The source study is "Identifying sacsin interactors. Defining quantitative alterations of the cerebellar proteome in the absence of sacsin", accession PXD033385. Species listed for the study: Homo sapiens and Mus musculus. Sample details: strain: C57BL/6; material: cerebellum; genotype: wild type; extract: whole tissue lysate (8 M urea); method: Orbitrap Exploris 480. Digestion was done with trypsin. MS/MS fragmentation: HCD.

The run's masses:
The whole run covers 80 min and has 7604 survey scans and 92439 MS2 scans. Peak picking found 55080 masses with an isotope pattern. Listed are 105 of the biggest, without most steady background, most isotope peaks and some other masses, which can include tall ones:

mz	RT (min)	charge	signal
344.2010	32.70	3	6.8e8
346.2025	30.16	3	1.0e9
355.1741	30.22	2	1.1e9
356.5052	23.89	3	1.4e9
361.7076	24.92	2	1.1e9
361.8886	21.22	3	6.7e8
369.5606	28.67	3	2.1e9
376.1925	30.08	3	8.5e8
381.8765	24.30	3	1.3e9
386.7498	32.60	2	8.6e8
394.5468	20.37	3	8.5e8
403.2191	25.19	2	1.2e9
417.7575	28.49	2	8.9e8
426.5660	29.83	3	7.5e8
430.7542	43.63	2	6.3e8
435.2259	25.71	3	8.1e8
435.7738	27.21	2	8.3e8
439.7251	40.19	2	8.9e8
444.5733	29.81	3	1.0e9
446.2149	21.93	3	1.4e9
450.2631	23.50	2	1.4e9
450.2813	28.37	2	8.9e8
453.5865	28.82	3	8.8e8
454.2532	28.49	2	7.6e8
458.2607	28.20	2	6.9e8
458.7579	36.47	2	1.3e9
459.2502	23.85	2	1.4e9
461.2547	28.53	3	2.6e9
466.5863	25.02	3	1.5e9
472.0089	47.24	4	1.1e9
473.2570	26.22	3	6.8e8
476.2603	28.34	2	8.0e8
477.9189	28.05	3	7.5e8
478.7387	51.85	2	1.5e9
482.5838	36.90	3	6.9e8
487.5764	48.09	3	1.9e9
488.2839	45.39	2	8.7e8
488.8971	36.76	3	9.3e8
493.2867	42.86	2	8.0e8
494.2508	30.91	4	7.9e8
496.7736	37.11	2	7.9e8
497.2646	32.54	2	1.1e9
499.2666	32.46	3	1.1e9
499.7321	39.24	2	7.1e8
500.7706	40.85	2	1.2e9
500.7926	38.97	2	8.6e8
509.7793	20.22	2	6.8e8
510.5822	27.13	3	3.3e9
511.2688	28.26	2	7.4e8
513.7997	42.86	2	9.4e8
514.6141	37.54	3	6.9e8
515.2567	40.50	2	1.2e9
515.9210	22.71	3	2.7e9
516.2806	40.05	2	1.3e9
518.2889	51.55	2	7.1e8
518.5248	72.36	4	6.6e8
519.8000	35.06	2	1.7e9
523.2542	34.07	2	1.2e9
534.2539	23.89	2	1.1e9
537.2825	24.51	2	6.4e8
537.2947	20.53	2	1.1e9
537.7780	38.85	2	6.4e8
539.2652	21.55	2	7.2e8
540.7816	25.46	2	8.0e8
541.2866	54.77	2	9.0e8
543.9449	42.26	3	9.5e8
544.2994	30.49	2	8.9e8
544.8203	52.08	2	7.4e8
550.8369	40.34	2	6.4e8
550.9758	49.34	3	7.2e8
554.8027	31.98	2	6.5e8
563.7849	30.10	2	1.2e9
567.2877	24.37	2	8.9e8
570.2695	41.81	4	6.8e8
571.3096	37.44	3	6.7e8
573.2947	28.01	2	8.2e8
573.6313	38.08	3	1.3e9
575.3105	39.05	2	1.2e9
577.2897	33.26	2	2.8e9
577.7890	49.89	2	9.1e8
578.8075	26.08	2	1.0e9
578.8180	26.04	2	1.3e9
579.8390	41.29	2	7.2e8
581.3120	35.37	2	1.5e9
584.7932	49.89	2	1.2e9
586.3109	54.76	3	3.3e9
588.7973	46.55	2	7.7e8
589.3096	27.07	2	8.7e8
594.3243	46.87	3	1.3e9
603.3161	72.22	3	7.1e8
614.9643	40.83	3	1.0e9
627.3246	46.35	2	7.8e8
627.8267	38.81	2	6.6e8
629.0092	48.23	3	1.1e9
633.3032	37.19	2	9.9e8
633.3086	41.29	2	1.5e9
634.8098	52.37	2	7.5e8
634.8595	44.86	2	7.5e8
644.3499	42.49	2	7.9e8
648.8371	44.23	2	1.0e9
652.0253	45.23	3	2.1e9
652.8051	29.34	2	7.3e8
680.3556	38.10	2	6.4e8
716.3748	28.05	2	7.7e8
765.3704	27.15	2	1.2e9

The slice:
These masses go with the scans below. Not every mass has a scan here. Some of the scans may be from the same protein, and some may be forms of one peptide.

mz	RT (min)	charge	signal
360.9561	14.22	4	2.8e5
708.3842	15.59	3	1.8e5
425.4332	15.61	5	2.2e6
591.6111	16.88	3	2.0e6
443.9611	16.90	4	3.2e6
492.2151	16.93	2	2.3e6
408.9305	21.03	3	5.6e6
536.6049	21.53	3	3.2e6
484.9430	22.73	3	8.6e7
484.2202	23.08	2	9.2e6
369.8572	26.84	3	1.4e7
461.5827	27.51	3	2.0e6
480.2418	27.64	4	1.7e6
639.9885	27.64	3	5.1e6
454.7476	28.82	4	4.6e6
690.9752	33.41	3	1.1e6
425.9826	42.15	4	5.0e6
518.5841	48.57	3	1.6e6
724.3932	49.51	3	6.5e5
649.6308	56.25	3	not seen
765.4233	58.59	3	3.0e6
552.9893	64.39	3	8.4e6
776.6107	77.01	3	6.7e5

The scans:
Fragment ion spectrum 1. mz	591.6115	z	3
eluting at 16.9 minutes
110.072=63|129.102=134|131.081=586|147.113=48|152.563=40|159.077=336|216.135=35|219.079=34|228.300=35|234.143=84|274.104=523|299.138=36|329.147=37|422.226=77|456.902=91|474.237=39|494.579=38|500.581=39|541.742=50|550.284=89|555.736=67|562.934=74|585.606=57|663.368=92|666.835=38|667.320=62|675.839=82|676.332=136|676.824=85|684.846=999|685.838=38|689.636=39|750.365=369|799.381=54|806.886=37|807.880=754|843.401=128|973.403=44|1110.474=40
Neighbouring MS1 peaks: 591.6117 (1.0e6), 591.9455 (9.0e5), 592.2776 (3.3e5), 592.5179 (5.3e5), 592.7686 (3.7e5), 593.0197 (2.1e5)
Putative peptide: SADMPEREGHLQSTSK
Assignment confidence: firm
Runners-up: none
From: Myosin phosphatase Rho-interacting protein (Mprip, Q5SWZ5)
Labelled peaks:
110.072=63 Imm-H|129.102=134 y1-H2O|131.081=586 a2|147.113=48 y1|152.563=40 ?|159.077=336 b2|216.135=35 y2-H2O|219.079=34 ?|228.300=35 ?|234.143=84 y2|274.104=523 b3|299.138=36 ?|329.147=37 ?|422.226=77 y4|456.902=91 ?|474.237=39 ?|494.579=38 ?|500.581=39 y13+++|541.742=50 ?|550.284=89 y5|555.736=67 b10++|562.934=74 ?|585.606=57 precursor-H2O+++|663.368=92 y6|666.835=38 ?|667.320=62 ?|675.839=82 y12-H2O++|676.332=136 y12-NH3++|676.824=85 ?|684.846=999 y12++|685.838=38 ?|689.636=39 ?|750.365=369 y13++|799.381=54 ?|806.886=37 ?|807.880=754 y14++|843.401=128 y15++|973.403=44 b9|1110.474=40 b10

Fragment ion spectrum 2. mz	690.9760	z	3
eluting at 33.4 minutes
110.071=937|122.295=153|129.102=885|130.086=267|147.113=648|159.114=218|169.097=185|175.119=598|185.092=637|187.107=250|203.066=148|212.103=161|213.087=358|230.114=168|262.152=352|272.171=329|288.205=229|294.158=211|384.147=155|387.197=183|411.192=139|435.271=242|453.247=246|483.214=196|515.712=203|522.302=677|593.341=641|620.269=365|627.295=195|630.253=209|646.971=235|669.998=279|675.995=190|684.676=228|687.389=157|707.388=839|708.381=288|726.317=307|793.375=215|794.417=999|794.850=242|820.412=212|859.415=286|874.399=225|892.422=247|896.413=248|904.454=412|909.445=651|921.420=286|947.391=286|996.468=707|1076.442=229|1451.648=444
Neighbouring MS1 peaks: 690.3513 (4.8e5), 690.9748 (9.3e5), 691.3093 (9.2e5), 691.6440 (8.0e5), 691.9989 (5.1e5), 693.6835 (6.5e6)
Putative peptide: DPNGVHPDDQSDSNASFLR
Assignment confidence: firm
Runners-up: none
From: Isoform 6 of Ankyrin-2 (Ank2, Q8C8R3-6)
Labelled peaks:
110.071=937 Imm-H|122.295=153 ?|129.102=885 ?|130.086=267 ?|147.113=648 ?|159.114=218 ?|169.097=185 ?|175.119=598 y1|185.092=637 a2|187.107=250 ?|203.066=148 internal SD|212.103=161 internal PN|213.087=358 b2|230.114=168 ?|262.152=352 ?|272.171=329 ?|288.205=229 y2|294.158=211 internal GVH|384.147=155 b4|387.197=183 ?|411.192=139 ?|435.271=242 y3|453.247=246 ?|483.214=196 b5|515.712=203 ?|522.302=677 y4|593.341=641 y5|620.269=365 b6|627.295=195 ?|630.253=209 b12-H2O++|646.971=235 ?|669.998=279 ?|675.995=190 ?|684.676=228 ?|687.389=157 ?|707.388=839 y6|708.381=288 ?|726.317=307 y13++|793.375=215 ?|794.417=999 y7|794.850=242 y14++|820.412=212 ?|859.415=286 ?|874.399=225 ?|892.422=247 y8-NH3|896.413=248 ?|904.454=412 ?|909.445=651 y8|921.420=286 y17-NH3++|947.391=286 b9|996.468=707 y9|1076.442=229 ?|1451.648=444 y13

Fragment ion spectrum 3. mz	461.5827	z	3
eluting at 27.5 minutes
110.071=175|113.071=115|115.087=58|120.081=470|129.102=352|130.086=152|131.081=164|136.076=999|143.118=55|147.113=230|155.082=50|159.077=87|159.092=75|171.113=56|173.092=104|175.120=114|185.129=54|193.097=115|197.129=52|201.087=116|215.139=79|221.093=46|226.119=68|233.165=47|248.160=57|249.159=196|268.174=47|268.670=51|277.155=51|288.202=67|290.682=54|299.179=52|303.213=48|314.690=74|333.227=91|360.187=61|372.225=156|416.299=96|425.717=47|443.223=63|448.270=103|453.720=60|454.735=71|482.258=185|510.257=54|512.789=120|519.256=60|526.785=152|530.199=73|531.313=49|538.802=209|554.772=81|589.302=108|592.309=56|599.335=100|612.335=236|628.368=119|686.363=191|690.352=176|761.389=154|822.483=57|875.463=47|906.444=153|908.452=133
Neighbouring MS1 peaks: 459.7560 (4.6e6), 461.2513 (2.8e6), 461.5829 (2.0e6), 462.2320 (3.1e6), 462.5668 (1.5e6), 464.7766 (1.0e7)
Putative peptide: GTFLIRESETTK at M+1
Assignment confidence: firm
Runners-up: none
From: Tyrosine-protein kinase Fyn (Fyn, P39688)
Labelled peaks:
110.071=175 ?|113.071=115 ?|115.087=58 ?|120.081=470 Imm-F|129.102=352 y1-H2O|130.086=152 y1-NH3|131.081=164 a2|136.076=999 ?|143.118=55 ?|147.113=230 y1|155.082=50 ?|159.077=87 b2|159.092=75 ?|171.113=56 ?|173.092=104 ?|175.120=114 ?|185.129=54 ?|193.097=115 ?|197.129=52 ?|201.087=116 ?|215.139=79 ?|221.093=46 ?|226.119=68 ?|233.165=47 ?|248.160=57 y2|249.159=196 ?|268.174=47 ?|268.670=51 ?|277.155=51 ?|288.202=67 ?|290.682=54 ?|299.179=52 ?|303.213=48 ?|314.690=74 ?|333.227=91 ?|360.187=61 ?|372.225=156 ?|416.299=96 ?|425.717=47 y7++|443.223=63 ?|448.270=103 ?|453.720=60 ?|454.735=71 ?|482.258=185 y8++|510.257=54 ?|512.789=120 ?|519.256=60 ?|526.785=152 ?|530.199=73 ?|531.313=49 ?|538.802=209 y9++|554.772=81 ?|589.302=108 ?|592.309=56 ?|599.335=100 ?|612.335=236 y10++|628.368=119 ?|686.363=191 ?|690.352=176 ?|761.389=154 ?|822.483=57 ?|875.463=47 ?|906.444=153 ?|908.452=133 ?

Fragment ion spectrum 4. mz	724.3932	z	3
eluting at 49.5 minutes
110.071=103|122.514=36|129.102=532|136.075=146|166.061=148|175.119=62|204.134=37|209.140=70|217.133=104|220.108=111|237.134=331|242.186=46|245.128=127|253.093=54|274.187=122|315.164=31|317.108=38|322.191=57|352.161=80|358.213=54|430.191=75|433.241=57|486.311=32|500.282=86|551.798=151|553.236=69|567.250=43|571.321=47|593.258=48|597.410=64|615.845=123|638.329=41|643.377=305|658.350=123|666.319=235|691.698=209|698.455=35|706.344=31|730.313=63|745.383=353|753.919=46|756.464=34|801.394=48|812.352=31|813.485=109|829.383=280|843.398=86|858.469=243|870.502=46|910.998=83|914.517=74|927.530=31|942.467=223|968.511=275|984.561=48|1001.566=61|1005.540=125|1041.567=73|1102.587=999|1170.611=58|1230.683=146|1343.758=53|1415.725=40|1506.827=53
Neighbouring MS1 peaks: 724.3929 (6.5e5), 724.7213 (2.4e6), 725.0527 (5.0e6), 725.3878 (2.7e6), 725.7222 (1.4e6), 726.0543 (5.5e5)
Putative peptide: LRTLLTGDGGGESTGLPLTQGK
Assignment confidence: good
Runners-up: none
From: Myosin phosphatase Rho-interacting protein (Mprip, Q5SWZ5)
Labelled peaks:
110.071=103 ?|122.514=36 ?|129.102=532 y1-H2O|136.075=146 ?|166.061=148 ?|175.119=62 ?|204.134=37 y2|209.140=70 ?|217.133=104 ?|220.108=111 ?|237.134=331 ?|242.186=46 ?|245.128=127 ?|253.093=54 ?|274.187=122 ?|315.164=31 y3-NH3|317.108=38 ?|322.191=57 y6++|352.161=80 ?|358.213=54 ?|430.191=75 ?|433.241=57 y4|486.311=32 ?|500.282=86 ?|551.798=151 ?|553.236=69 ?|567.250=43 ?|571.321=47 ?|593.258=48 ?|597.410=64 b5|615.845=123 ?|638.329=41 ?|643.377=305 y6|658.350=123 ?|666.319=235 ?|691.698=209 ?|698.455=35 b6|706.344=31 ?|730.313=63 ?|745.383=353 ?|753.919=46 ?|756.464=34 y7|801.394=48 ?|812.352=31 ?|813.485=109 y8|829.383=280 ?|843.398=86 ?|858.469=243 ?|870.502=46 b8|910.998=83 ?|914.517=74 y9|927.530=31 b9|942.467=223 ?|968.511=275 ?|984.561=48 b10|1001.566=61 y10|1005.540=125 ?|1041.567=73 b11|1102.587=999 ?|1170.611=58 b12|1230.683=146 ?|1343.758=53 ?|1415.725=40 b15|1506.827=53 ?

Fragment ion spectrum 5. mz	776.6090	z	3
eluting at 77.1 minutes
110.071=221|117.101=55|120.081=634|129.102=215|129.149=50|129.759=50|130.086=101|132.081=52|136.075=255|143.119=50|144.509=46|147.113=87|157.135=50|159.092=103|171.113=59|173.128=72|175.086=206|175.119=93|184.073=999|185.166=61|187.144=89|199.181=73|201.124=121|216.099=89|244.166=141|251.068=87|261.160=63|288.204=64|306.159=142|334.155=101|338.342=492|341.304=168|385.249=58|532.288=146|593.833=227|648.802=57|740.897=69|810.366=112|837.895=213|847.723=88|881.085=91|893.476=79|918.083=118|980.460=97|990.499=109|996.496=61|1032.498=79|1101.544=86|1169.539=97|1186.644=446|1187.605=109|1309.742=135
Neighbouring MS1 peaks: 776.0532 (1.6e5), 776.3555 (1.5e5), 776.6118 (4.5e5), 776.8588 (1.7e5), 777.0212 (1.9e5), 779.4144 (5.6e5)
Putative peptide: unassigned

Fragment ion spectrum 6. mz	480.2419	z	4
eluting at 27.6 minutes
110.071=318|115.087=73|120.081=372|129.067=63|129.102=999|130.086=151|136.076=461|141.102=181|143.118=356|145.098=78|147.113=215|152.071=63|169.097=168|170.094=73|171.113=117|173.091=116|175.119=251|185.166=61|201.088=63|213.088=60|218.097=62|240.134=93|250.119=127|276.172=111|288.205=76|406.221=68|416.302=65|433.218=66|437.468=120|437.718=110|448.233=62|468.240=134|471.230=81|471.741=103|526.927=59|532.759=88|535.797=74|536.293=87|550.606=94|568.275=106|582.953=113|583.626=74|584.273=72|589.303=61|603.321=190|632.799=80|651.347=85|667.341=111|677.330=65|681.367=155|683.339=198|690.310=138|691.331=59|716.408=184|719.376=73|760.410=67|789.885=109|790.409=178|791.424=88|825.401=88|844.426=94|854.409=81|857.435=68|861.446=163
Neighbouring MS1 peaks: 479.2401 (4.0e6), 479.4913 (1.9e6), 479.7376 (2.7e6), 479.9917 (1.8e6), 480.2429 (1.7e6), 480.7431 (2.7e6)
Putative peptide: AVPAAKDEAESMSGLRER at M+1
Assignment confidence: firm
Runners-up: none
From: Myosin phosphatase Rho-interacting protein (Mprip, Q5SWZ5)
Labelled peaks:
110.071=318 ?|115.087=73 ?|120.081=372 ?|129.067=63 ?|129.102=999 ?|130.086=151 ?|136.076=461 ?|141.102=181 ?|143.118=356 a2|145.098=78 ?|147.113=215 ?|152.071=63 ?|169.097=168 ?|170.094=73 ?|171.113=117 b2|173.091=116 ?|175.119=251 y1|185.166=61 ?|201.088=63 ?|213.088=60 ?|218.097=62 ?|240.134=93 internal PAA|250.119=127 ?|276.172=111 ?|288.205=76 ?|406.221=68 ?|416.302=65 ?|433.218=66 ?|437.468=120 y16++++|437.718=110 y16++++ isotope|448.233=62 ?|468.240=134 y8++|471.230=81 ?|471.741=103 ?|526.927=59 y14+++|532.759=88 y9++|535.797=74 ?|536.293=87 ?|550.606=94 y15+++|568.275=106 y10++|582.953=113 y16+++|583.626=74 ?|584.273=72 ?|589.303=61 ?|603.321=190 ?|632.799=80 y11++|651.347=85 ?|667.341=111 ?|677.330=65 ?|681.367=155 ?|683.339=198 ?|690.310=138 y12++|691.331=59 ?|716.408=184 ?|719.376=73 ?|760.410=67 ?|789.885=109 y14++|790.409=178 ?|791.424=88 ?|825.401=88 y15++|844.426=94 ?|854.409=81 ?|857.435=68 ?|861.446=163 ?

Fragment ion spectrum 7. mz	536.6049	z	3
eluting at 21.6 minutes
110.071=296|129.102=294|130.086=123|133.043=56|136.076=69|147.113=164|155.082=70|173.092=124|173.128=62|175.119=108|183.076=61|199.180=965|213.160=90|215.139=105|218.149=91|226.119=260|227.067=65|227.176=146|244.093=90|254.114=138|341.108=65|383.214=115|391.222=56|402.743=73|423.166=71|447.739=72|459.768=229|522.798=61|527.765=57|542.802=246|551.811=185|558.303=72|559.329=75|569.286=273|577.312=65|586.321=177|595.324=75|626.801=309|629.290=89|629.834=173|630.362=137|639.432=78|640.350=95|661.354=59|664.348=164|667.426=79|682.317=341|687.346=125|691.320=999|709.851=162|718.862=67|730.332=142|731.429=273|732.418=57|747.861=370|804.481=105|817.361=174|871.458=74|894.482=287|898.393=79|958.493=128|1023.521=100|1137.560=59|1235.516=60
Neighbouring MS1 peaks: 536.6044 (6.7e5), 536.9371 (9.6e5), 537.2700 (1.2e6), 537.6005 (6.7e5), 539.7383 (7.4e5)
Putative peptide: LIEDNEYTARQGAK
Assignment confidence: firm
Runners-up: none
From: Tyrosine-protein kinase Fyn (Fyn, P39688) (or a close relative)
Labelled peaks:
110.071=296 ?|129.102=294 y1-H2O|130.086=123 y1-NH3|133.043=56 ?|136.076=69 Imm-Y|147.113=164 y1|155.082=70 internal TA-H2O|173.092=124 internal TA|173.128=62 ?|175.119=108 ?|183.076=61 ?|199.180=965 a2|213.160=90 ?|215.139=105 ?|218.149=91 y2|226.119=260 ?|227.067=65 ?|227.176=146 b2|244.093=90 internal NE|254.114=138 ?|341.108=65 ?|383.214=115 ?|391.222=56 ?|402.743=73 ?|423.166=71 ?|447.739=72 y8++|459.768=229 ?|522.798=61 ?|527.765=57 ?|542.802=246 ?|551.811=185 ?|558.303=72 ?|559.329=75 y5|569.286=273 y10++|577.312=65 ?|586.321=177 ?|595.324=75 ?|626.801=309 y11++|629.290=89 ?|629.834=173 ?|630.362=137 y6|639.432=78 ?|640.350=95 ?|661.354=59 ?|664.348=164 ?|667.426=79 ?|682.317=341 y12-H2O++|687.346=125 ?|691.320=999 y12++|709.851=162 ?|718.862=67 ?|730.332=142 ?|731.429=273 ?|732.418=57 ?|747.861=370 y13++|804.481=105 ?|817.361=174 ?|871.458=74 ?|894.482=287 y8|898.393=79 ?|958.493=128 ?|1023.521=100 y9|1137.560=59 y10|1235.516=60 ?

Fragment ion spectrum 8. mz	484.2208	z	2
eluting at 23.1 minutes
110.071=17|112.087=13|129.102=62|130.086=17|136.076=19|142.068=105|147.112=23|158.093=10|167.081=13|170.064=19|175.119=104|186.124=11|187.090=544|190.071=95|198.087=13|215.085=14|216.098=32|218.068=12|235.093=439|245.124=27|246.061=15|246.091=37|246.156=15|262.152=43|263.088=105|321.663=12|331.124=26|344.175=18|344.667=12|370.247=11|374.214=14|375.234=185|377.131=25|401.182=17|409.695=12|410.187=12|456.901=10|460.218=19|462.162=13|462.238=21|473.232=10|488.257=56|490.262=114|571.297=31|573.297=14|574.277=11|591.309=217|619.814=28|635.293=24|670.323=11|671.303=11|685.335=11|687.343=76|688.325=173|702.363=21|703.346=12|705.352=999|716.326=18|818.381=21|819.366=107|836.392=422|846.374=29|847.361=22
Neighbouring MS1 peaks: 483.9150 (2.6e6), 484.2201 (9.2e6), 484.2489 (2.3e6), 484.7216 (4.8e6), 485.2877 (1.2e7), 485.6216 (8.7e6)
Putative peptide: MMNTDLSR
Assignment confidence: firm
Runners-up: none
From: Large ribosomal subunit protein uL4 (Rpl4, Q9D8E6)
Labelled peaks:
110.071=17 ?|112.087=13 Imm-R-NH3|129.102=62 ?|130.086=17 ?|136.076=19 ?|142.068=105 ?|147.112=23 ?|158.093=10 y1-NH3|167.081=13 ?|170.064=19 ?|175.119=104 y1|186.124=11 ?|187.090=544 ?|190.071=95 ?|198.087=13 internal NT-H2O|215.085=14 ?|216.098=32 internal NT|218.068=12 ?|235.093=439 a2|245.124=27 y2-NH3|246.061=15 ?|246.091=37 internal MN|246.156=15 ?|262.152=43 y2|263.088=105 b2|321.663=12 ?|331.124=26 internal NTD|344.175=18 y6-H2O++|344.667=12 y6-NH3++|370.247=11 ?|374.214=14 ?|375.234=185 y3|377.131=25 b3|401.182=17 ?|409.695=12 y7-H2O++|410.187=12 y7-NH3++|456.901=10 ?|460.218=19 ?|462.162=13 internal MNTD|462.238=21 ?|473.232=10 y4-NH3|488.257=56 ?|490.262=114 y4|571.297=31 ?|573.297=14 y5-H2O|574.277=11 y5-NH3|591.309=217 y5|619.814=28 ?|635.293=24 ?|670.323=11 ?|671.303=11 ?|685.335=11 ?|687.343=76 y6-H2O|688.325=173 y6-NH3|702.363=21 ?|703.346=12 ?|705.352=999 y6|716.326=18 ?|818.381=21 y7-H2O|819.366=107 y7-NH3|836.392=422 y7|846.374=29 ?|847.361=22 ?
Likely co-fragmented peptide: KIQMSNLM(ox)NQAR [z=3] - 246.16 y2; 370.25 b3; 374.21 y3; 488.26 y4; 635.29 y5; 702.36 b6

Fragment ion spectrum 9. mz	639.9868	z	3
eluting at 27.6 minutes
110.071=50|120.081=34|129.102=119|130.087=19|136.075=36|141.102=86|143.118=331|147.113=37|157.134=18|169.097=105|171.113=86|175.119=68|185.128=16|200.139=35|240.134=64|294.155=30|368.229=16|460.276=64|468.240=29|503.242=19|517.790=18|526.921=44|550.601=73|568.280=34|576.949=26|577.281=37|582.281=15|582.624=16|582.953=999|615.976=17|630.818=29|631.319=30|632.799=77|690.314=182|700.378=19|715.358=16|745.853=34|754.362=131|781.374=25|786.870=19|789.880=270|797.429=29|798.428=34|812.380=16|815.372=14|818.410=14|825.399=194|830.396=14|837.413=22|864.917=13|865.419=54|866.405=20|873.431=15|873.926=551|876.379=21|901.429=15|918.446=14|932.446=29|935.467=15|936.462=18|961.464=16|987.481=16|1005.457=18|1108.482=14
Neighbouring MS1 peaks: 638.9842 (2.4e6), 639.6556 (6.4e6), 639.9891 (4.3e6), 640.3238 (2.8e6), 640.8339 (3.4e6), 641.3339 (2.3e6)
Putative peptide: AVPAAKDEAESMSGLRER at M+1
Assignment confidence: firm
Runners-up: none
From: Myosin phosphatase Rho-interacting protein (Mprip, Q5SWZ5)
Labelled peaks:
110.071=50 ?|120.081=34 ?|129.102=119 ?|130.087=19 ?|136.075=36 ?|141.102=86 internal PA-CO|143.118=331 a2|147.113=37 ?|157.134=18 ?|169.097=105 internal PA|171.113=86 b2|175.119=68 y1|185.128=16 ?|200.139=35 internal AK|240.134=64 internal PAA|294.155=30 ?|368.229=16 internal PAAK|460.276=64 ?|468.240=29 y8++|503.242=19 ?|517.790=18 ?|526.921=44 ?|550.601=73 y15+++|568.280=34 y10++|576.949=26 ?|577.281=37 ?|582.281=15 ?|582.624=16 ?|582.953=999 y16+++|615.976=17 y17+++|630.818=29 ?|631.319=30 ?|632.799=77 y11++|690.314=182 y12++|700.378=19 y6-NH3|715.358=16 ?|745.853=34 y13-NH3++|754.362=131 y13++|781.374=25 y14-NH3++|786.870=19 ?|789.880=270 y14++|797.429=29 ?|798.428=34 ?|812.380=16 ?|815.372=14 ?|818.410=14 ?|825.399=194 y15++|830.396=14 ?|837.413=22 ?|864.917=13 y16-H2O++|865.419=54 y16-NH3++|866.405=20 ?|873.431=15 ?|873.926=551 y16++|876.379=21 ?|901.429=15 ?|918.446=14 y8-NH3|932.446=29 ?|935.467=15 y8|936.462=18 ?|961.464=16 ?|987.481=16 ?|1005.457=18 ?|1108.482=14 ?

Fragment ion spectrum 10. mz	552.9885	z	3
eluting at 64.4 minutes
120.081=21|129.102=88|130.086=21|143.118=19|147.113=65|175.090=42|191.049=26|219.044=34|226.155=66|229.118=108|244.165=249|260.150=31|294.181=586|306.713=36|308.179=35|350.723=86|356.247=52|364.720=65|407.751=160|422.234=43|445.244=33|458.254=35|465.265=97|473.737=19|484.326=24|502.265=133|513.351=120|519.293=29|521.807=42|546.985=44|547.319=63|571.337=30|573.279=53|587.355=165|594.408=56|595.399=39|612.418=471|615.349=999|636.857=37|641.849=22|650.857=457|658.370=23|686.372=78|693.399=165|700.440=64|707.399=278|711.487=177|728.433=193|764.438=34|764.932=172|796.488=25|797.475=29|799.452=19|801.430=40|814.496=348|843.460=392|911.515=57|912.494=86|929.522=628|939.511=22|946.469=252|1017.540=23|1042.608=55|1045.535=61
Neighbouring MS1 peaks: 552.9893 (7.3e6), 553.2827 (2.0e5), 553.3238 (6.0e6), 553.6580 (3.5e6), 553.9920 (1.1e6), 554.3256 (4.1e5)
Putative peptide: none found

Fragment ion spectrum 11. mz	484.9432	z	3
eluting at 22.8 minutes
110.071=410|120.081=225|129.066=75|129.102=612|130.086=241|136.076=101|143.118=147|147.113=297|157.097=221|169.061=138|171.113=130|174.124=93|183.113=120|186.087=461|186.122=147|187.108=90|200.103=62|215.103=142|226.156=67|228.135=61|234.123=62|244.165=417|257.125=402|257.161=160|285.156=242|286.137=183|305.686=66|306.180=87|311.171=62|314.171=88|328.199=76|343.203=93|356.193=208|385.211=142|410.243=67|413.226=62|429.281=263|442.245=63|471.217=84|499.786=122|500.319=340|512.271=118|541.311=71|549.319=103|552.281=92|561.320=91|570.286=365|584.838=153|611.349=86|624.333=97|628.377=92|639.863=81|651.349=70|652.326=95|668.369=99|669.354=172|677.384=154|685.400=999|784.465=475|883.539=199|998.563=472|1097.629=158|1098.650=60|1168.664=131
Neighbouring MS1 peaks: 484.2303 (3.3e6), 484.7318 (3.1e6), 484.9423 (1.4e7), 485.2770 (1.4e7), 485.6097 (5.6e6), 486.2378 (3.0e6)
Putative peptide: VGQAVDVVGQAGKPK
Assignment confidence: firm
Runners-up: none
From: 26S proteasome non-ATPase regulatory subunit 2 (Psmd2, Q8VDM4)
Labelled peaks:
110.071=410 ?|120.081=225 ?|129.066=75 internal AG|129.102=612 a2|130.086=241 y1-NH3|136.076=101 ?|143.118=147 internal AV-CO|147.113=297 y1|157.097=221 b2|169.061=138 ?|171.113=130 internal AV|174.124=93 ?|183.113=120 ?|186.087=461 internal GQ|186.122=147 internal GK|187.108=90 internal VD-CO|200.103=62 internal QA|215.103=142 internal VD|226.156=67 y2-H2O|228.135=61 ?|234.123=62 ?|244.165=417 y2|257.125=402 internal GQA|257.161=160 a3|285.156=242 b3|286.137=183 internal AVD|305.686=66 ?|306.180=87 y6-NH3++|311.171=62 ?|314.171=88 internal VDV|328.199=76 a4|343.203=93 y7++|356.193=208 b4|385.211=142 ?|410.243=67 ?|413.226=62 ?|429.281=263 y4|442.245=63 ?|471.217=84 ?|499.786=122 y10++|500.319=340 y5|512.271=118 ?|541.311=71 ?|549.319=103 y11++|552.281=92 b6-H2O|561.320=91 ?|570.286=365 b6|584.838=153 y12++|611.349=86 y6-NH3|624.333=97 ?|628.377=92 y6|639.863=81 y13-H2O++|651.349=70 b7-H2O|652.326=95 b7-NH3|668.369=99 y7-NH3|669.354=172 b7|677.384=154 y14++|685.400=999 y7|784.465=475 y8|883.539=199 y9|998.563=472 y10|1097.629=158 y11|1098.650=60 ?|1168.664=131 y12

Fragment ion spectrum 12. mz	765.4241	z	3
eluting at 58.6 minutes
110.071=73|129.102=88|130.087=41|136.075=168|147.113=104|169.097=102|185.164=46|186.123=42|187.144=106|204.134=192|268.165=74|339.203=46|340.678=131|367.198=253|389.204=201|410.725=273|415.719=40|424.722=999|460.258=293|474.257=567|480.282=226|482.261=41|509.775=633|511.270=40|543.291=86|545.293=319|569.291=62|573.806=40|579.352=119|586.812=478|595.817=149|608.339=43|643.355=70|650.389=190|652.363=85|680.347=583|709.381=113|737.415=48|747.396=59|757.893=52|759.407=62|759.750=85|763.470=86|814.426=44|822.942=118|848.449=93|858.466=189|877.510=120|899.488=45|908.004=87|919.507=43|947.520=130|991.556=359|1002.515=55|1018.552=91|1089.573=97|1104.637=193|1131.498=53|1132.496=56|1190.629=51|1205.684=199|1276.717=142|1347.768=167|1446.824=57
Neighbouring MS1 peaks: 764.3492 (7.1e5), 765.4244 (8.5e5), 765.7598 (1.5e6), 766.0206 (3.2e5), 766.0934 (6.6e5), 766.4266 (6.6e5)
Putative peptide: TLGRDHPAVAATLNNLAVLYGK
Assignment confidence: firm
Runners-up: none
From: Kinesin light chain 1 (Klc1, O88447) (or a close relative)
Labelled peaks:
110.071=73 Imm-H|129.102=88 y1-H2O|130.087=41 y1-NH3|136.075=168 Imm-Y|147.113=104 y1|169.097=102 internal PA|185.164=46 ?|186.123=42 y2-H2O|187.144=106 a2|204.134=192 y2|268.165=74 internal PAV|339.203=46 internal PAVA|340.678=131 b6++|367.198=253 y3|389.204=201 b7++|410.725=273 ?|415.719=40 b8-H2O++|424.722=999 b8++|460.258=293 ?|474.257=567 b9++|480.282=226 y4|482.261=41 ?|509.775=633 b10++|511.270=40 ?|543.291=86 b5|545.293=319 b11++|569.291=62 ?|573.806=40 ?|579.352=119 y5|586.812=478 b12-H2O++|595.817=149 b12++|608.339=43 ?|643.355=70 b13-H2O++|650.389=190 y6|652.363=85 b13++|680.347=583 b6|709.381=113 b14++|737.415=48 ?|747.396=59 ?|757.893=52 b15-NH3++|759.407=62 ?|759.750=85 precursor-NH3+++|763.470=86 y7|814.426=44 b16-NH3++|822.942=118 b16++|848.449=93 b8|858.466=189 b17++|877.510=120 y8|899.488=45 b18-NH3++|908.004=87 b18++|919.507=43 a9|947.520=130 b9|991.556=359 y9|1002.515=55 ?|1018.552=91 b10|1089.573=97 b11|1104.637=193 y10|1131.498=53 ?|1132.496=56 ?|1190.629=51 b12|1205.684=199 y11|1276.717=142 y12|1347.768=167 y13|1446.824=57 y14

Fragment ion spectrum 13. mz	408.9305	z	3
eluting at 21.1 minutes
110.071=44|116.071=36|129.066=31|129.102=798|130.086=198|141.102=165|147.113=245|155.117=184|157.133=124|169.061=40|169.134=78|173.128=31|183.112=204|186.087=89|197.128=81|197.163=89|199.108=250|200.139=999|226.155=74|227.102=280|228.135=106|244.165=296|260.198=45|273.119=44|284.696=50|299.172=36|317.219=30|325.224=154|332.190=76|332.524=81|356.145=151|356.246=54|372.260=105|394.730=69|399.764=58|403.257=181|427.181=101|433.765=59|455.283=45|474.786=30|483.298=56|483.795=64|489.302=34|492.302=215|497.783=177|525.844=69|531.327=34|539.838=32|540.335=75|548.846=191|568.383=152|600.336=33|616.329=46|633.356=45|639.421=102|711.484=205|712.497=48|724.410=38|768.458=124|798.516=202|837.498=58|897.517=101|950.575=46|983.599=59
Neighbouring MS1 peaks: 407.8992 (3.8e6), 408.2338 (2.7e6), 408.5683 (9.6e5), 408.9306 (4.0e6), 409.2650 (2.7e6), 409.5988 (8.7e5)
Putative peptide: KIGQSPVRVLK
Assignment confidence: firm
Runners-up: none
From: Lambda-crystallin homolog (Cryl1, Q99KP3)
Labelled peaks:
110.071=44 ?|116.071=36 ?|129.066=31 ?|129.102=798 y1-H2O|130.086=198 y1-NH3|141.102=165 b3-H2O++|147.113=245 y1|155.117=184 ?|157.133=124 ?|169.061=40 ?|169.134=78 ?|173.128=31 ?|183.112=204 ?|186.087=89 ?|197.128=81 ?|197.163=89 ?|199.108=250 ?|200.139=999 ?|226.155=74 ?|227.102=280 ?|228.135=106 ?|244.165=296 ?|260.198=45 y2|273.119=44 internal GQS|284.696=50 ?|299.172=36 internal IGQ|317.219=30 ?|325.224=154 ?|332.190=76 ?|332.524=81 ?|356.145=151 ?|356.246=54 y6++|372.260=105 ?|394.730=69 ?|399.764=58 y7++|403.257=181 precursor-NH3+++|427.181=101 ?|433.765=59 b8++|455.283=45 y8-NH3++|474.786=30 b9-NH3++|483.298=56 b9++|483.795=64 y9-NH3++|489.302=34 ?|492.302=215 y9++|497.783=177 ?|525.844=69 ?|531.327=34 b10-NH3++|539.838=32 b10++|540.335=75 y10-NH3++|548.846=191 y10++|568.383=152 ?|600.336=33 ?|616.329=46 ?|633.356=45 ?|639.421=102 ?|711.484=205 y6|712.497=48 ?|724.410=38 ?|768.458=124 ?|798.516=202 y7|837.498=58 ?|897.517=101 ?|950.575=46 ?|983.599=59 y9
Likely co-fragmented peptide: NIPEEAPVKPK [z=3] - 228.14 b2; 244.17 y2; 372.26 y3; 568.38 y5; 639.42 y6; 768.46 y7

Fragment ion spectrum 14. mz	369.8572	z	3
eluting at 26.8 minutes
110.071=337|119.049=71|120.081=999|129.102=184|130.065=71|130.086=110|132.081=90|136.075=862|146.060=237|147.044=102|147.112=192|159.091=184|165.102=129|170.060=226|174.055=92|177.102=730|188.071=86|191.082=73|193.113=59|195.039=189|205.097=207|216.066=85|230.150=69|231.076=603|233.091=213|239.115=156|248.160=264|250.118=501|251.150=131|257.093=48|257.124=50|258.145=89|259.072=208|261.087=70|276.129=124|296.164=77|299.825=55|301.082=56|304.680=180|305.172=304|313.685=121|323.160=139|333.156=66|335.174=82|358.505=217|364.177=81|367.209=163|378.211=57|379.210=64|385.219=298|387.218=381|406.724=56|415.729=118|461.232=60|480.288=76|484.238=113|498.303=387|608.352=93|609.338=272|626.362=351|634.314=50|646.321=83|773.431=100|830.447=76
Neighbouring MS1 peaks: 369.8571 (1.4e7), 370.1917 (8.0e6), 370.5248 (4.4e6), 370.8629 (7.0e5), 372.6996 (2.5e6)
Putative peptide: NYGFQIHTK
Assignment confidence: firm
Runners-up: none
From: Myosin phosphatase Rho-interacting protein (Mprip, Q5SWZ5) (or a close relative)
Labelled peaks:
110.071=337 Imm-H|119.049=71 ?|120.081=999 Imm-F|129.102=184 y1-H2O|130.065=71 ?|130.086=110 y1-NH3|132.081=90 ?|136.075=862 Imm-Y|146.060=237 ?|147.044=102 ?|147.112=192 y1|159.091=184 ?|165.102=129 ?|170.060=226 ?|174.055=92 ?|177.102=730 internal GF-CO|188.071=86 ?|191.082=73 ?|193.113=59 y3++|195.039=189 ?|205.097=207 internal GF|216.066=85 ?|230.150=69 y2-H2O|231.076=603 ?|233.091=213 ?|239.115=156 internal HT|248.160=264 y2|250.118=501 a2|251.150=131 internal IH|257.093=48 ?|257.124=50 ?|258.145=89 ?|259.072=208 ?|261.087=70 b2-NH3|276.129=124 ?|296.164=77 ?|299.825=55 ?|301.082=56 ?|304.680=180 y5-H2O++|305.172=304 y5-NH3++|313.685=121 y5++|323.160=139 ?|333.156=66 internal GFQ|335.174=82 ?|358.505=217 ?|364.177=81 precursor-NH3+++|367.209=163 y3-H2O|378.211=57 y6-H2O++|379.210=64 internal QIH|385.219=298 y3|387.218=381 y6++|406.724=56 y7-H2O++|415.729=118 y7++|461.232=60 ?|480.288=76 y4-H2O|484.238=113 ?|498.303=387 y4|608.352=93 y5-H2O|609.338=272 y5-NH3|626.362=351 y5|634.314=50 ?|646.321=83 ?|773.431=100 y6|830.447=76 y7

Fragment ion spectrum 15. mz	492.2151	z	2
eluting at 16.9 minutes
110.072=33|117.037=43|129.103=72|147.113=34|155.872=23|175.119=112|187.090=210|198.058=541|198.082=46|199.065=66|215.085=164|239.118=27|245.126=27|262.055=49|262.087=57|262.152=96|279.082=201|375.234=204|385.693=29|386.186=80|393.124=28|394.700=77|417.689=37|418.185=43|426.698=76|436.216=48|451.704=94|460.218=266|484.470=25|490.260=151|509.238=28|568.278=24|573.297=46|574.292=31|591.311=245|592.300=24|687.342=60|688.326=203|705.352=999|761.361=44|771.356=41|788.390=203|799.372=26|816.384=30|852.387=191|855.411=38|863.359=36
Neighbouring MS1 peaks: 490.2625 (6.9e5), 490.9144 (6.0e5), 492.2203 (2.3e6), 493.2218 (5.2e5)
Against scan 8, this peptide measures about 15.99 Da heavier. Shared peaks include scan 8's y1, y2, y3, y4, y5 and y6. Moved by the same mass: scan 8's b2 to 279.08, b3 to 393.12, y7 to 852.39.
Putative peptide: MM(ox)NTDLSR
Assignment confidence: firm
Runners-up: none
From: Large ribosomal subunit protein uL4 (Rpl4, Q9D8E6)
Labelled peaks:
110.072=33 ?|117.037=43 ?|129.103=72 ?|147.113=34 ?|155.872=23 ?|175.119=112 y1|187.090=210 ?|198.058=541 ?|198.082=46 ?|199.065=66 ?|215.085=164 b2-CH4SO|239.118=27 ?|245.126=27 y2-NH3|262.055=49 ?|262.087=57 internal M(ox)N|262.152=96 y2|279.082=201 b2|375.234=204 y3|385.693=29 ?|386.186=80 ?|393.124=28 b3|394.700=77 y7-CH4SO++|417.689=37 y7-H2O++|418.185=43 y7-NH3++|426.698=76 y7++|436.216=48 ?|451.704=94 ?|460.218=266 precursor-CH4SO++|484.470=25 ?|490.260=151 y4|509.238=28 ?|568.278=24 ?|573.297=46 y5-H2O|574.292=31 y5-NH3|591.311=245 y5|592.300=24 ?|687.342=60 y6-H2O|688.326=203 y6-NH3|705.352=999 y6|761.361=44 ?|771.356=41 ?|788.390=203 y7-CH4SO|799.372=26 ?|816.384=30 ?|852.387=191 y7|855.411=38 ?|863.359=36 ?

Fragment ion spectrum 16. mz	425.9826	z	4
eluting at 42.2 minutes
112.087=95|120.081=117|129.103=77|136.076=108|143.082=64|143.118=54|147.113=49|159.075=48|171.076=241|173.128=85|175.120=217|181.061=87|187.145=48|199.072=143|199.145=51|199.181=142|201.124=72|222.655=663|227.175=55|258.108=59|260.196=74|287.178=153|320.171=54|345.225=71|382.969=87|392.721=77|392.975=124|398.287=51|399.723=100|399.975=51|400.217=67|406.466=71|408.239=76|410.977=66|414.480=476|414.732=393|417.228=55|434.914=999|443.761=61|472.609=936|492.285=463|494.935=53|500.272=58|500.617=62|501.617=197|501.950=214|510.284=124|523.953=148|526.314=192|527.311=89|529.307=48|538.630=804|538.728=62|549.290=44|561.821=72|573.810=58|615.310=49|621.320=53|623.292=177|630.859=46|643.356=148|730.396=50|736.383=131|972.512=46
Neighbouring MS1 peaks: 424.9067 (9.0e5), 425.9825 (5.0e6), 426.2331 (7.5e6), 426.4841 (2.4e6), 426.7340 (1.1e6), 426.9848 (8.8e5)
Putative peptide: DT(-h2o)SLYRPALEELRR
Assignment confidence: tentative
Runners-up: D(-h2o)TSLYRPALEELRR, speculative
From: 26S proteasome non-ATPase regulatory subunit 2 (Psmd2, Q8VDM4)
Labelled peaks under the best match:
112.087=95 Imm-R-NH3|120.081=117 ?|129.103=77 ?|136.076=108 Imm-Y|143.082=64 ?|143.118=54 ?|147.113=49 ?|159.075=48 ?|171.076=241 a2|173.128=85 internal SL-CO|175.120=217 y1|181.061=87 b2-H2O|187.145=48 ?|199.072=143 b2|199.145=51 ?|199.181=142 ?|201.124=72 internal SL|222.655=663 y3++|227.175=55 ?|258.108=59 a3|260.196=74 ?|287.178=153 y4++|320.171=54 internal YR|345.225=71 ?|382.969=87 ?|392.721=77 ?|392.975=124 ?|398.287=51 ?|399.723=100 y6-NH3++|399.975=51 ?|400.217=67 ?|406.466=71 ?|408.239=76 y6++|410.977=66 ?|414.480=476 ?|414.732=393 ?|417.228=55 internal YRP|434.914=999 y10+++|443.761=61 y7++|472.609=936 y11+++|492.285=463 y8++|494.935=53 ?|500.272=58 b9++|500.617=62 ?|501.617=197 y12+++|501.950=214 y12+++ isotope|510.284=124 ?|523.953=148 ?|526.314=192 ?|527.311=89 ?|529.307=48 y13+++|538.630=804 ?|538.728=62 ?|549.290=44 ?|561.821=72 y9-NH3++|573.810=58 ?|615.310=49 ?|621.320=53 ?|623.292=177 ?|630.859=46 ?|643.356=148 y10-NH3++|730.396=50 ?|736.383=131 ?|972.512=46 ?

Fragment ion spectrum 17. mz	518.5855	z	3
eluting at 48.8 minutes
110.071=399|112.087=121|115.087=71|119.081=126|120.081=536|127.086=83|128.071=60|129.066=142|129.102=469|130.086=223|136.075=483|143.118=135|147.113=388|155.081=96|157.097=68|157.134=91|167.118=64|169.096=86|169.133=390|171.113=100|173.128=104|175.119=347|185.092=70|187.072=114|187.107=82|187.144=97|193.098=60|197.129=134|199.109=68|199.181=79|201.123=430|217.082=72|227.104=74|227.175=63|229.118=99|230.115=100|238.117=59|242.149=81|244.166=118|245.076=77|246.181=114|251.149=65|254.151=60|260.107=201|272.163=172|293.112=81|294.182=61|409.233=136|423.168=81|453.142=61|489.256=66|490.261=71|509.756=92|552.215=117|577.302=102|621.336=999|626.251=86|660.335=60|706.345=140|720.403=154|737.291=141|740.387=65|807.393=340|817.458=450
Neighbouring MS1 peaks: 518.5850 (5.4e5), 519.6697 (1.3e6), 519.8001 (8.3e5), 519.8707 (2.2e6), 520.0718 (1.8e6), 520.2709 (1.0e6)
Putative peptide: VC(cam)YEGQPVGEFIR
Assignment confidence: firm
Runners-up: none
From: Glycerol-3-phosphate dehydrogenase [NAD(+)], cytoplasmic (Gpd1, P13707)
Labelled peaks:
110.071=399 ?|112.087=121 Imm-R-NH3|115.087=71 ?|119.081=126 ?|120.081=536 Imm-F|127.086=83 ?|128.071=60 ?|129.066=142 ?|129.102=469 ?|130.086=223 ?|136.075=483 Imm-Y|143.118=135 ?|147.113=388 ?|155.081=96 ?|157.097=68 ?|157.134=91 ?|167.118=64 ?|169.096=86 ?|169.133=390 ?|171.113=100 ?|173.128=104 ?|175.119=347 y1|185.092=70 ?|187.072=114 ?|187.107=82 ?|187.144=97 ?|193.098=60 ?|197.129=134 ?|199.109=68 ?|199.181=79 ?|201.123=430 ?|217.082=72 ?|227.104=74 ?|227.175=63 ?|229.118=99 ?|230.115=100 ?|238.117=59 ?|242.149=81 ?|244.166=118 ?|245.076=77 ?|246.181=114 ?|251.149=65 ?|254.151=60 internal PVG|260.107=201 b2|272.163=172 ?|293.112=81 ?|294.182=61 ?|409.233=136 y7++|423.168=81 b3|453.142=61 internal C(cam)YE|489.256=66 ?|490.261=71 ?|509.756=92 ?|552.215=117 b4|577.302=102 ?|621.336=999 y5|626.251=86 ?|660.335=60 ?|706.345=140 ?|720.403=154 y6|737.291=141 b6|740.387=65 ?|807.393=340 ?|817.458=450 y7

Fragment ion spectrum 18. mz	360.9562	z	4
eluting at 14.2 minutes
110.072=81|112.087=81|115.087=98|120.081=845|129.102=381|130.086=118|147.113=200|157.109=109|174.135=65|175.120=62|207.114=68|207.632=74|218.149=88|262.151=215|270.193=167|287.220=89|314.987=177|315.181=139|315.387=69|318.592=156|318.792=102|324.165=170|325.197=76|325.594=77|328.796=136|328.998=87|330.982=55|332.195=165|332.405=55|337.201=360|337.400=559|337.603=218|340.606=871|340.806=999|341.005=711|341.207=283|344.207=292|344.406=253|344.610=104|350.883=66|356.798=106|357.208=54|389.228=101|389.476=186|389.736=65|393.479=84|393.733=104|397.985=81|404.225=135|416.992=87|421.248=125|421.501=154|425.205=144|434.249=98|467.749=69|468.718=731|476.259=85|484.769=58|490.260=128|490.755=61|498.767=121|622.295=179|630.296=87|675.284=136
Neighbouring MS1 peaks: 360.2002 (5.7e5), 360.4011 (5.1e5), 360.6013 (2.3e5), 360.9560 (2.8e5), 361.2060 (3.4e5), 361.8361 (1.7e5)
Putative peptide: RLQAQRNELNAK
Assignment confidence: good
Runners-up: none
From: 26S proteasome regulatory subunit 8 (Psmc5, P62196)
Labelled peaks:
110.072=81 ?|112.087=81 Imm-R-NH3|115.087=98 ?|120.081=845 ?|129.102=381 y1-H2O|130.086=118 y1-NH3|147.113=200 y1|157.109=109 ?|174.135=65 ?|175.120=62 ?|207.114=68 ?|207.632=74 ?|218.149=88 y2|262.151=215 ?|270.193=167 b2|287.220=89 ?|314.987=177 ?|315.181=139 ?|315.387=69 ?|318.592=156 ?|318.792=102 ?|324.165=170 ?|325.197=76 ?|325.594=77 ?|328.796=136 ?|328.998=87 ?|330.982=55 ?|332.195=165 y3|332.405=55 ?|337.201=360 ?|337.400=559 ?|337.603=218 ?|340.606=871 ?|340.806=999 ?|341.005=711 ?|341.207=283 ?|344.207=292 ?|344.406=253 ?|344.610=104 ?|350.883=66 ?|356.798=106 ?|357.208=54 ?|389.228=101 ?|389.476=186 ?|389.736=65 ?|393.479=84 ?|393.733=104 ?|397.985=81 ?|404.225=135 ?|416.992=87 ?|421.248=125 ?|421.501=154 ?|425.205=144 ?|434.249=98 b7++|467.749=69 ?|468.718=731 ?|476.259=85 ?|484.769=58 ?|490.260=128 b8-NH3++|490.755=61 ?|498.767=121 b8++|622.295=179 ?|630.296=87 ?|675.284=136 ?

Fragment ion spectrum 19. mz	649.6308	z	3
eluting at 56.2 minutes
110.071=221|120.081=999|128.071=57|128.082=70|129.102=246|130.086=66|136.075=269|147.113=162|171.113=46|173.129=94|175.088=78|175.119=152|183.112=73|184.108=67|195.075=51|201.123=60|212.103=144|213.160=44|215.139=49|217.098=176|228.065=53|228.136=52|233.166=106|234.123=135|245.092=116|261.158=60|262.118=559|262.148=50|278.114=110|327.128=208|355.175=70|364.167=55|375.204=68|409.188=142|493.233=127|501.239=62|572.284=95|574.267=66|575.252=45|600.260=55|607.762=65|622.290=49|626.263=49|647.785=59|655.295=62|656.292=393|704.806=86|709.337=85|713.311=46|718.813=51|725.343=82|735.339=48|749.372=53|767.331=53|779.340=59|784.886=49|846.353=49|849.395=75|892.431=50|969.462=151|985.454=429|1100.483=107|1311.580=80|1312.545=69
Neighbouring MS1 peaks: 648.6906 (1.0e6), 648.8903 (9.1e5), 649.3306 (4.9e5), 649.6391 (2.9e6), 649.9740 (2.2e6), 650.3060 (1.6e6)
Putative peptide: FNFLNPNDP(ox)YHAYYR
Assignment confidence: fair
Runners-up: FNFLNPNDPYH(ox)AYYR, speculative
From: Splicing factor 3A subunit 1 (Sf3a1, Q8K4Z5), if the peptide is right
Labelled peaks under the best match:
110.071=221 Imm-H|120.081=999 Imm-F|128.071=57 ?|128.082=70 ?|129.102=246 ?|130.086=66 ?|136.075=269 Imm-Y|147.113=162 ?|171.113=46 ?|173.129=94 ?|175.088=78 ?|175.119=152 y1|183.112=73 ?|184.108=67 internal NP-CO|195.075=51 ?|201.123=60 ?|212.103=144 internal NP|213.160=44 ?|215.139=49 ?|217.098=176 ?|228.065=53 ?|228.136=52 internal LN|233.166=106 internal FL-CO|234.123=135 a2|245.092=116 b2-NH3|261.158=60 internal FL|262.118=559 b2|262.148=50 ?|278.114=110 ?|327.128=208 internal PND|355.175=70 y5++|364.167=55 ?|375.204=68 internal NFL|409.188=142 b3|493.233=127 y7++|501.239=62 ?|572.284=95 y4|574.267=66 ?|575.252=45 ?|600.260=55 ?|607.762=65 y9++|622.290=49 ?|626.263=49 ?|647.785=59 y10-NH3++|655.295=62 ?|656.292=393 y10++|704.806=86 y11-NH3++|709.337=85 y5|713.311=46 y11++|718.813=51 ?|725.343=82 ?|735.339=48 ?|749.372=53 ?|767.331=53 ?|779.340=59 ?|784.886=49 ?|846.353=49 ?|849.395=75 ?|892.431=50 ?|969.462=151 ?|985.454=429 y7|1100.483=107 y8|1311.580=80 y10|1312.545=69 ?

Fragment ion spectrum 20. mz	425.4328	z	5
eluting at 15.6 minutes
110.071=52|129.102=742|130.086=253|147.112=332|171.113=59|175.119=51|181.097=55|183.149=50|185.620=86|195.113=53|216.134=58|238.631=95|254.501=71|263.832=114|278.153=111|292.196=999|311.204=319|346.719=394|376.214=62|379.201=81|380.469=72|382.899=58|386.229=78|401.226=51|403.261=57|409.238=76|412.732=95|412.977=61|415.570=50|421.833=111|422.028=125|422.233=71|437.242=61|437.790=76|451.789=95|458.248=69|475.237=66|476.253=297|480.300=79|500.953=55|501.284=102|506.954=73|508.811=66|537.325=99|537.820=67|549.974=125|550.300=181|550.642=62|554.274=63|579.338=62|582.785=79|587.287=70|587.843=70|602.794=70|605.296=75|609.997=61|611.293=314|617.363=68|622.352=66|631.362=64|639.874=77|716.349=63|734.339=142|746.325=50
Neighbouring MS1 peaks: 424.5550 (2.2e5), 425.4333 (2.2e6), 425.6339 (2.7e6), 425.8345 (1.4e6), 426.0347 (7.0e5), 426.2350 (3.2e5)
Putative peptide: RGRPPKPLGGGTSKEEPTMK
Assignment confidence: firm
Runners-up: none
From: Sister chromatid cohesion protein PDS5 homolog B (Pds5b, Q4VA53)
Labelled peaks:
110.071=52 ?|129.102=742 y1-H2O|130.086=253 y1-NH3|147.112=332 y1|171.113=59 internal LG|175.119=51 ?|181.097=55 y3-H2O++|183.149=50 ?|185.620=86 b3++|195.113=53 internal PP|216.134=58 internal SK|238.631=95 y4++|254.501=71 ?|263.832=114 b7+++|278.153=111 y2|292.196=999 ?|311.204=319 ?|346.719=394 b6++|376.214=62 ?|379.201=81 y3|380.469=72 ?|382.899=58 ?|386.229=78 ?|401.226=51 ?|403.261=57 ?|409.238=76 ?|412.732=95 ?|412.977=61 ?|415.570=50 ?|421.833=111 precursor-H2O^5|422.028=125 precursor-NH3^5|422.233=71 ?|437.242=61 ?|437.790=76 ?|451.789=95 b8++|458.248=69 y4-H2O|475.237=66 y8++|476.253=297 y4|480.300=79 b9++|500.953=55 ?|501.284=102 ?|506.954=73 b15+++|508.811=66 b10++|537.325=99 b11++|537.820=67 ?|549.974=125 b16+++|550.300=181 ?|550.642=62 ?|554.274=63 y10++|579.338=62 b12-NH3++|582.785=79 y11++|587.287=70 y5-H2O|587.843=70 b12++|602.794=70 ?|605.296=75 y5|609.997=61 ?|611.293=314 y12++|617.363=68 ?|622.352=66 b13-H2O++|631.362=64 b13++|639.874=77 ?|716.349=63 ?|734.339=142 y6|746.325=50 ?

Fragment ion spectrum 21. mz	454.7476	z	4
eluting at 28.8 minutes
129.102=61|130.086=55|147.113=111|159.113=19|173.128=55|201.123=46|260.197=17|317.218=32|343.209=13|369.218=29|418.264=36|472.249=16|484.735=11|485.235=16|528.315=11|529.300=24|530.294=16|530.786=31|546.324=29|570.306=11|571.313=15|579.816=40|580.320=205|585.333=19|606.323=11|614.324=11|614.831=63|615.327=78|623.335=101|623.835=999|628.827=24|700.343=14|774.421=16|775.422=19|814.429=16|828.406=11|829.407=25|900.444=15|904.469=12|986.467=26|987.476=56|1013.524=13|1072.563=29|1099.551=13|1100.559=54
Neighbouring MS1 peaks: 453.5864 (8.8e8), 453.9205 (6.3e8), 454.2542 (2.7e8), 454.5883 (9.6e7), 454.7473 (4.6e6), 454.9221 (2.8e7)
Putative peptide: unknown

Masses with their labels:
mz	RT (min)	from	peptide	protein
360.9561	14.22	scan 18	RLQAQRNELNAK	Psmc5
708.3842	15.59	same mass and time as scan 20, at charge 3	RGRPPKPLGGGTSKEEPTMK	Pds5b
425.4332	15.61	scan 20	RGRPPKPLGGGTSKEEPTMK	Pds5b
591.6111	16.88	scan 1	SADMPEREGHLQSTSK	Mprip
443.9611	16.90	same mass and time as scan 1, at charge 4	SADMPEREGHLQSTSK	Mprip
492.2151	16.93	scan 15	MM(ox)NTDLSR	Rpl4
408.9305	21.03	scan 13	KIGQSPVRVLK	Cryl1
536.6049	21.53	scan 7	LIEDNEYTARQGAK	Fyn (or a close relative)
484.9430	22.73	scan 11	VGQAVDVVGQAGKPK	Psmd2
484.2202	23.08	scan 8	MMNTDLSR	Rpl4
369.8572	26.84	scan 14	NYGFQIHTK	Mprip (or a close relative)
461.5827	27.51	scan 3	GTFLIRESETTK at M+1	Fyn
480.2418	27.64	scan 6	AVPAAKDEAESMSGLRER at M+1	Mprip
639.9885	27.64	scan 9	AVPAAKDEAESMSGLRER at M+1	Mprip
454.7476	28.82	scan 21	unknown	-
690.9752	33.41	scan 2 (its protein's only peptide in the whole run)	DPNGVHPDDQSDSNASFLR	Ank2 (rests on one peptide)
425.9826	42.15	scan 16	DT(-h2o)SLYRPALEELRR (site uncertain)	Psmd2
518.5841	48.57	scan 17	VC(cam)YEGQPVGEFIR	Gpd1
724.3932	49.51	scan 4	LRTLLTGDGGGESTGLPLTQGK	Mprip
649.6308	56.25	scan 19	FNFLNPNDP(ox)YHAYYR (uncertain)	Sf3a1, if the peptide is right
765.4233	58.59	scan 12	TLGRDHPAVAATLNNLAVLYGK	Klc1 (or a close relative)
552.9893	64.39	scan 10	unknown	-
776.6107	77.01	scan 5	unknown	-

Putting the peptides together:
- Scans 1, 4, 6, 9 and 14: 4 peptides of Myosin phosphatase Rho-interacting protein (Mprip, Q5SWZ5). These scans cover residues 412-420, 1135-1150, 1896-1913 and 2107-2128 of its 2269 residues. 1 of the peptides could also come from a close relative.
- Scans 3 and 7: 2 peptides of Tyrosine-protein kinase Fyn (Fyn, P39688). These scans cover residues 171-182 and 414-427 of its 537 residues. 1 of the peptides could also come from a close relative.
- Scans 11 and 16: 2 peptides of 26S proteasome non-ATPase regulatory subunit 2 (Psmd2, Q8VDM4). These scans cover residues 67-80 and 846-860 of its 908 residues.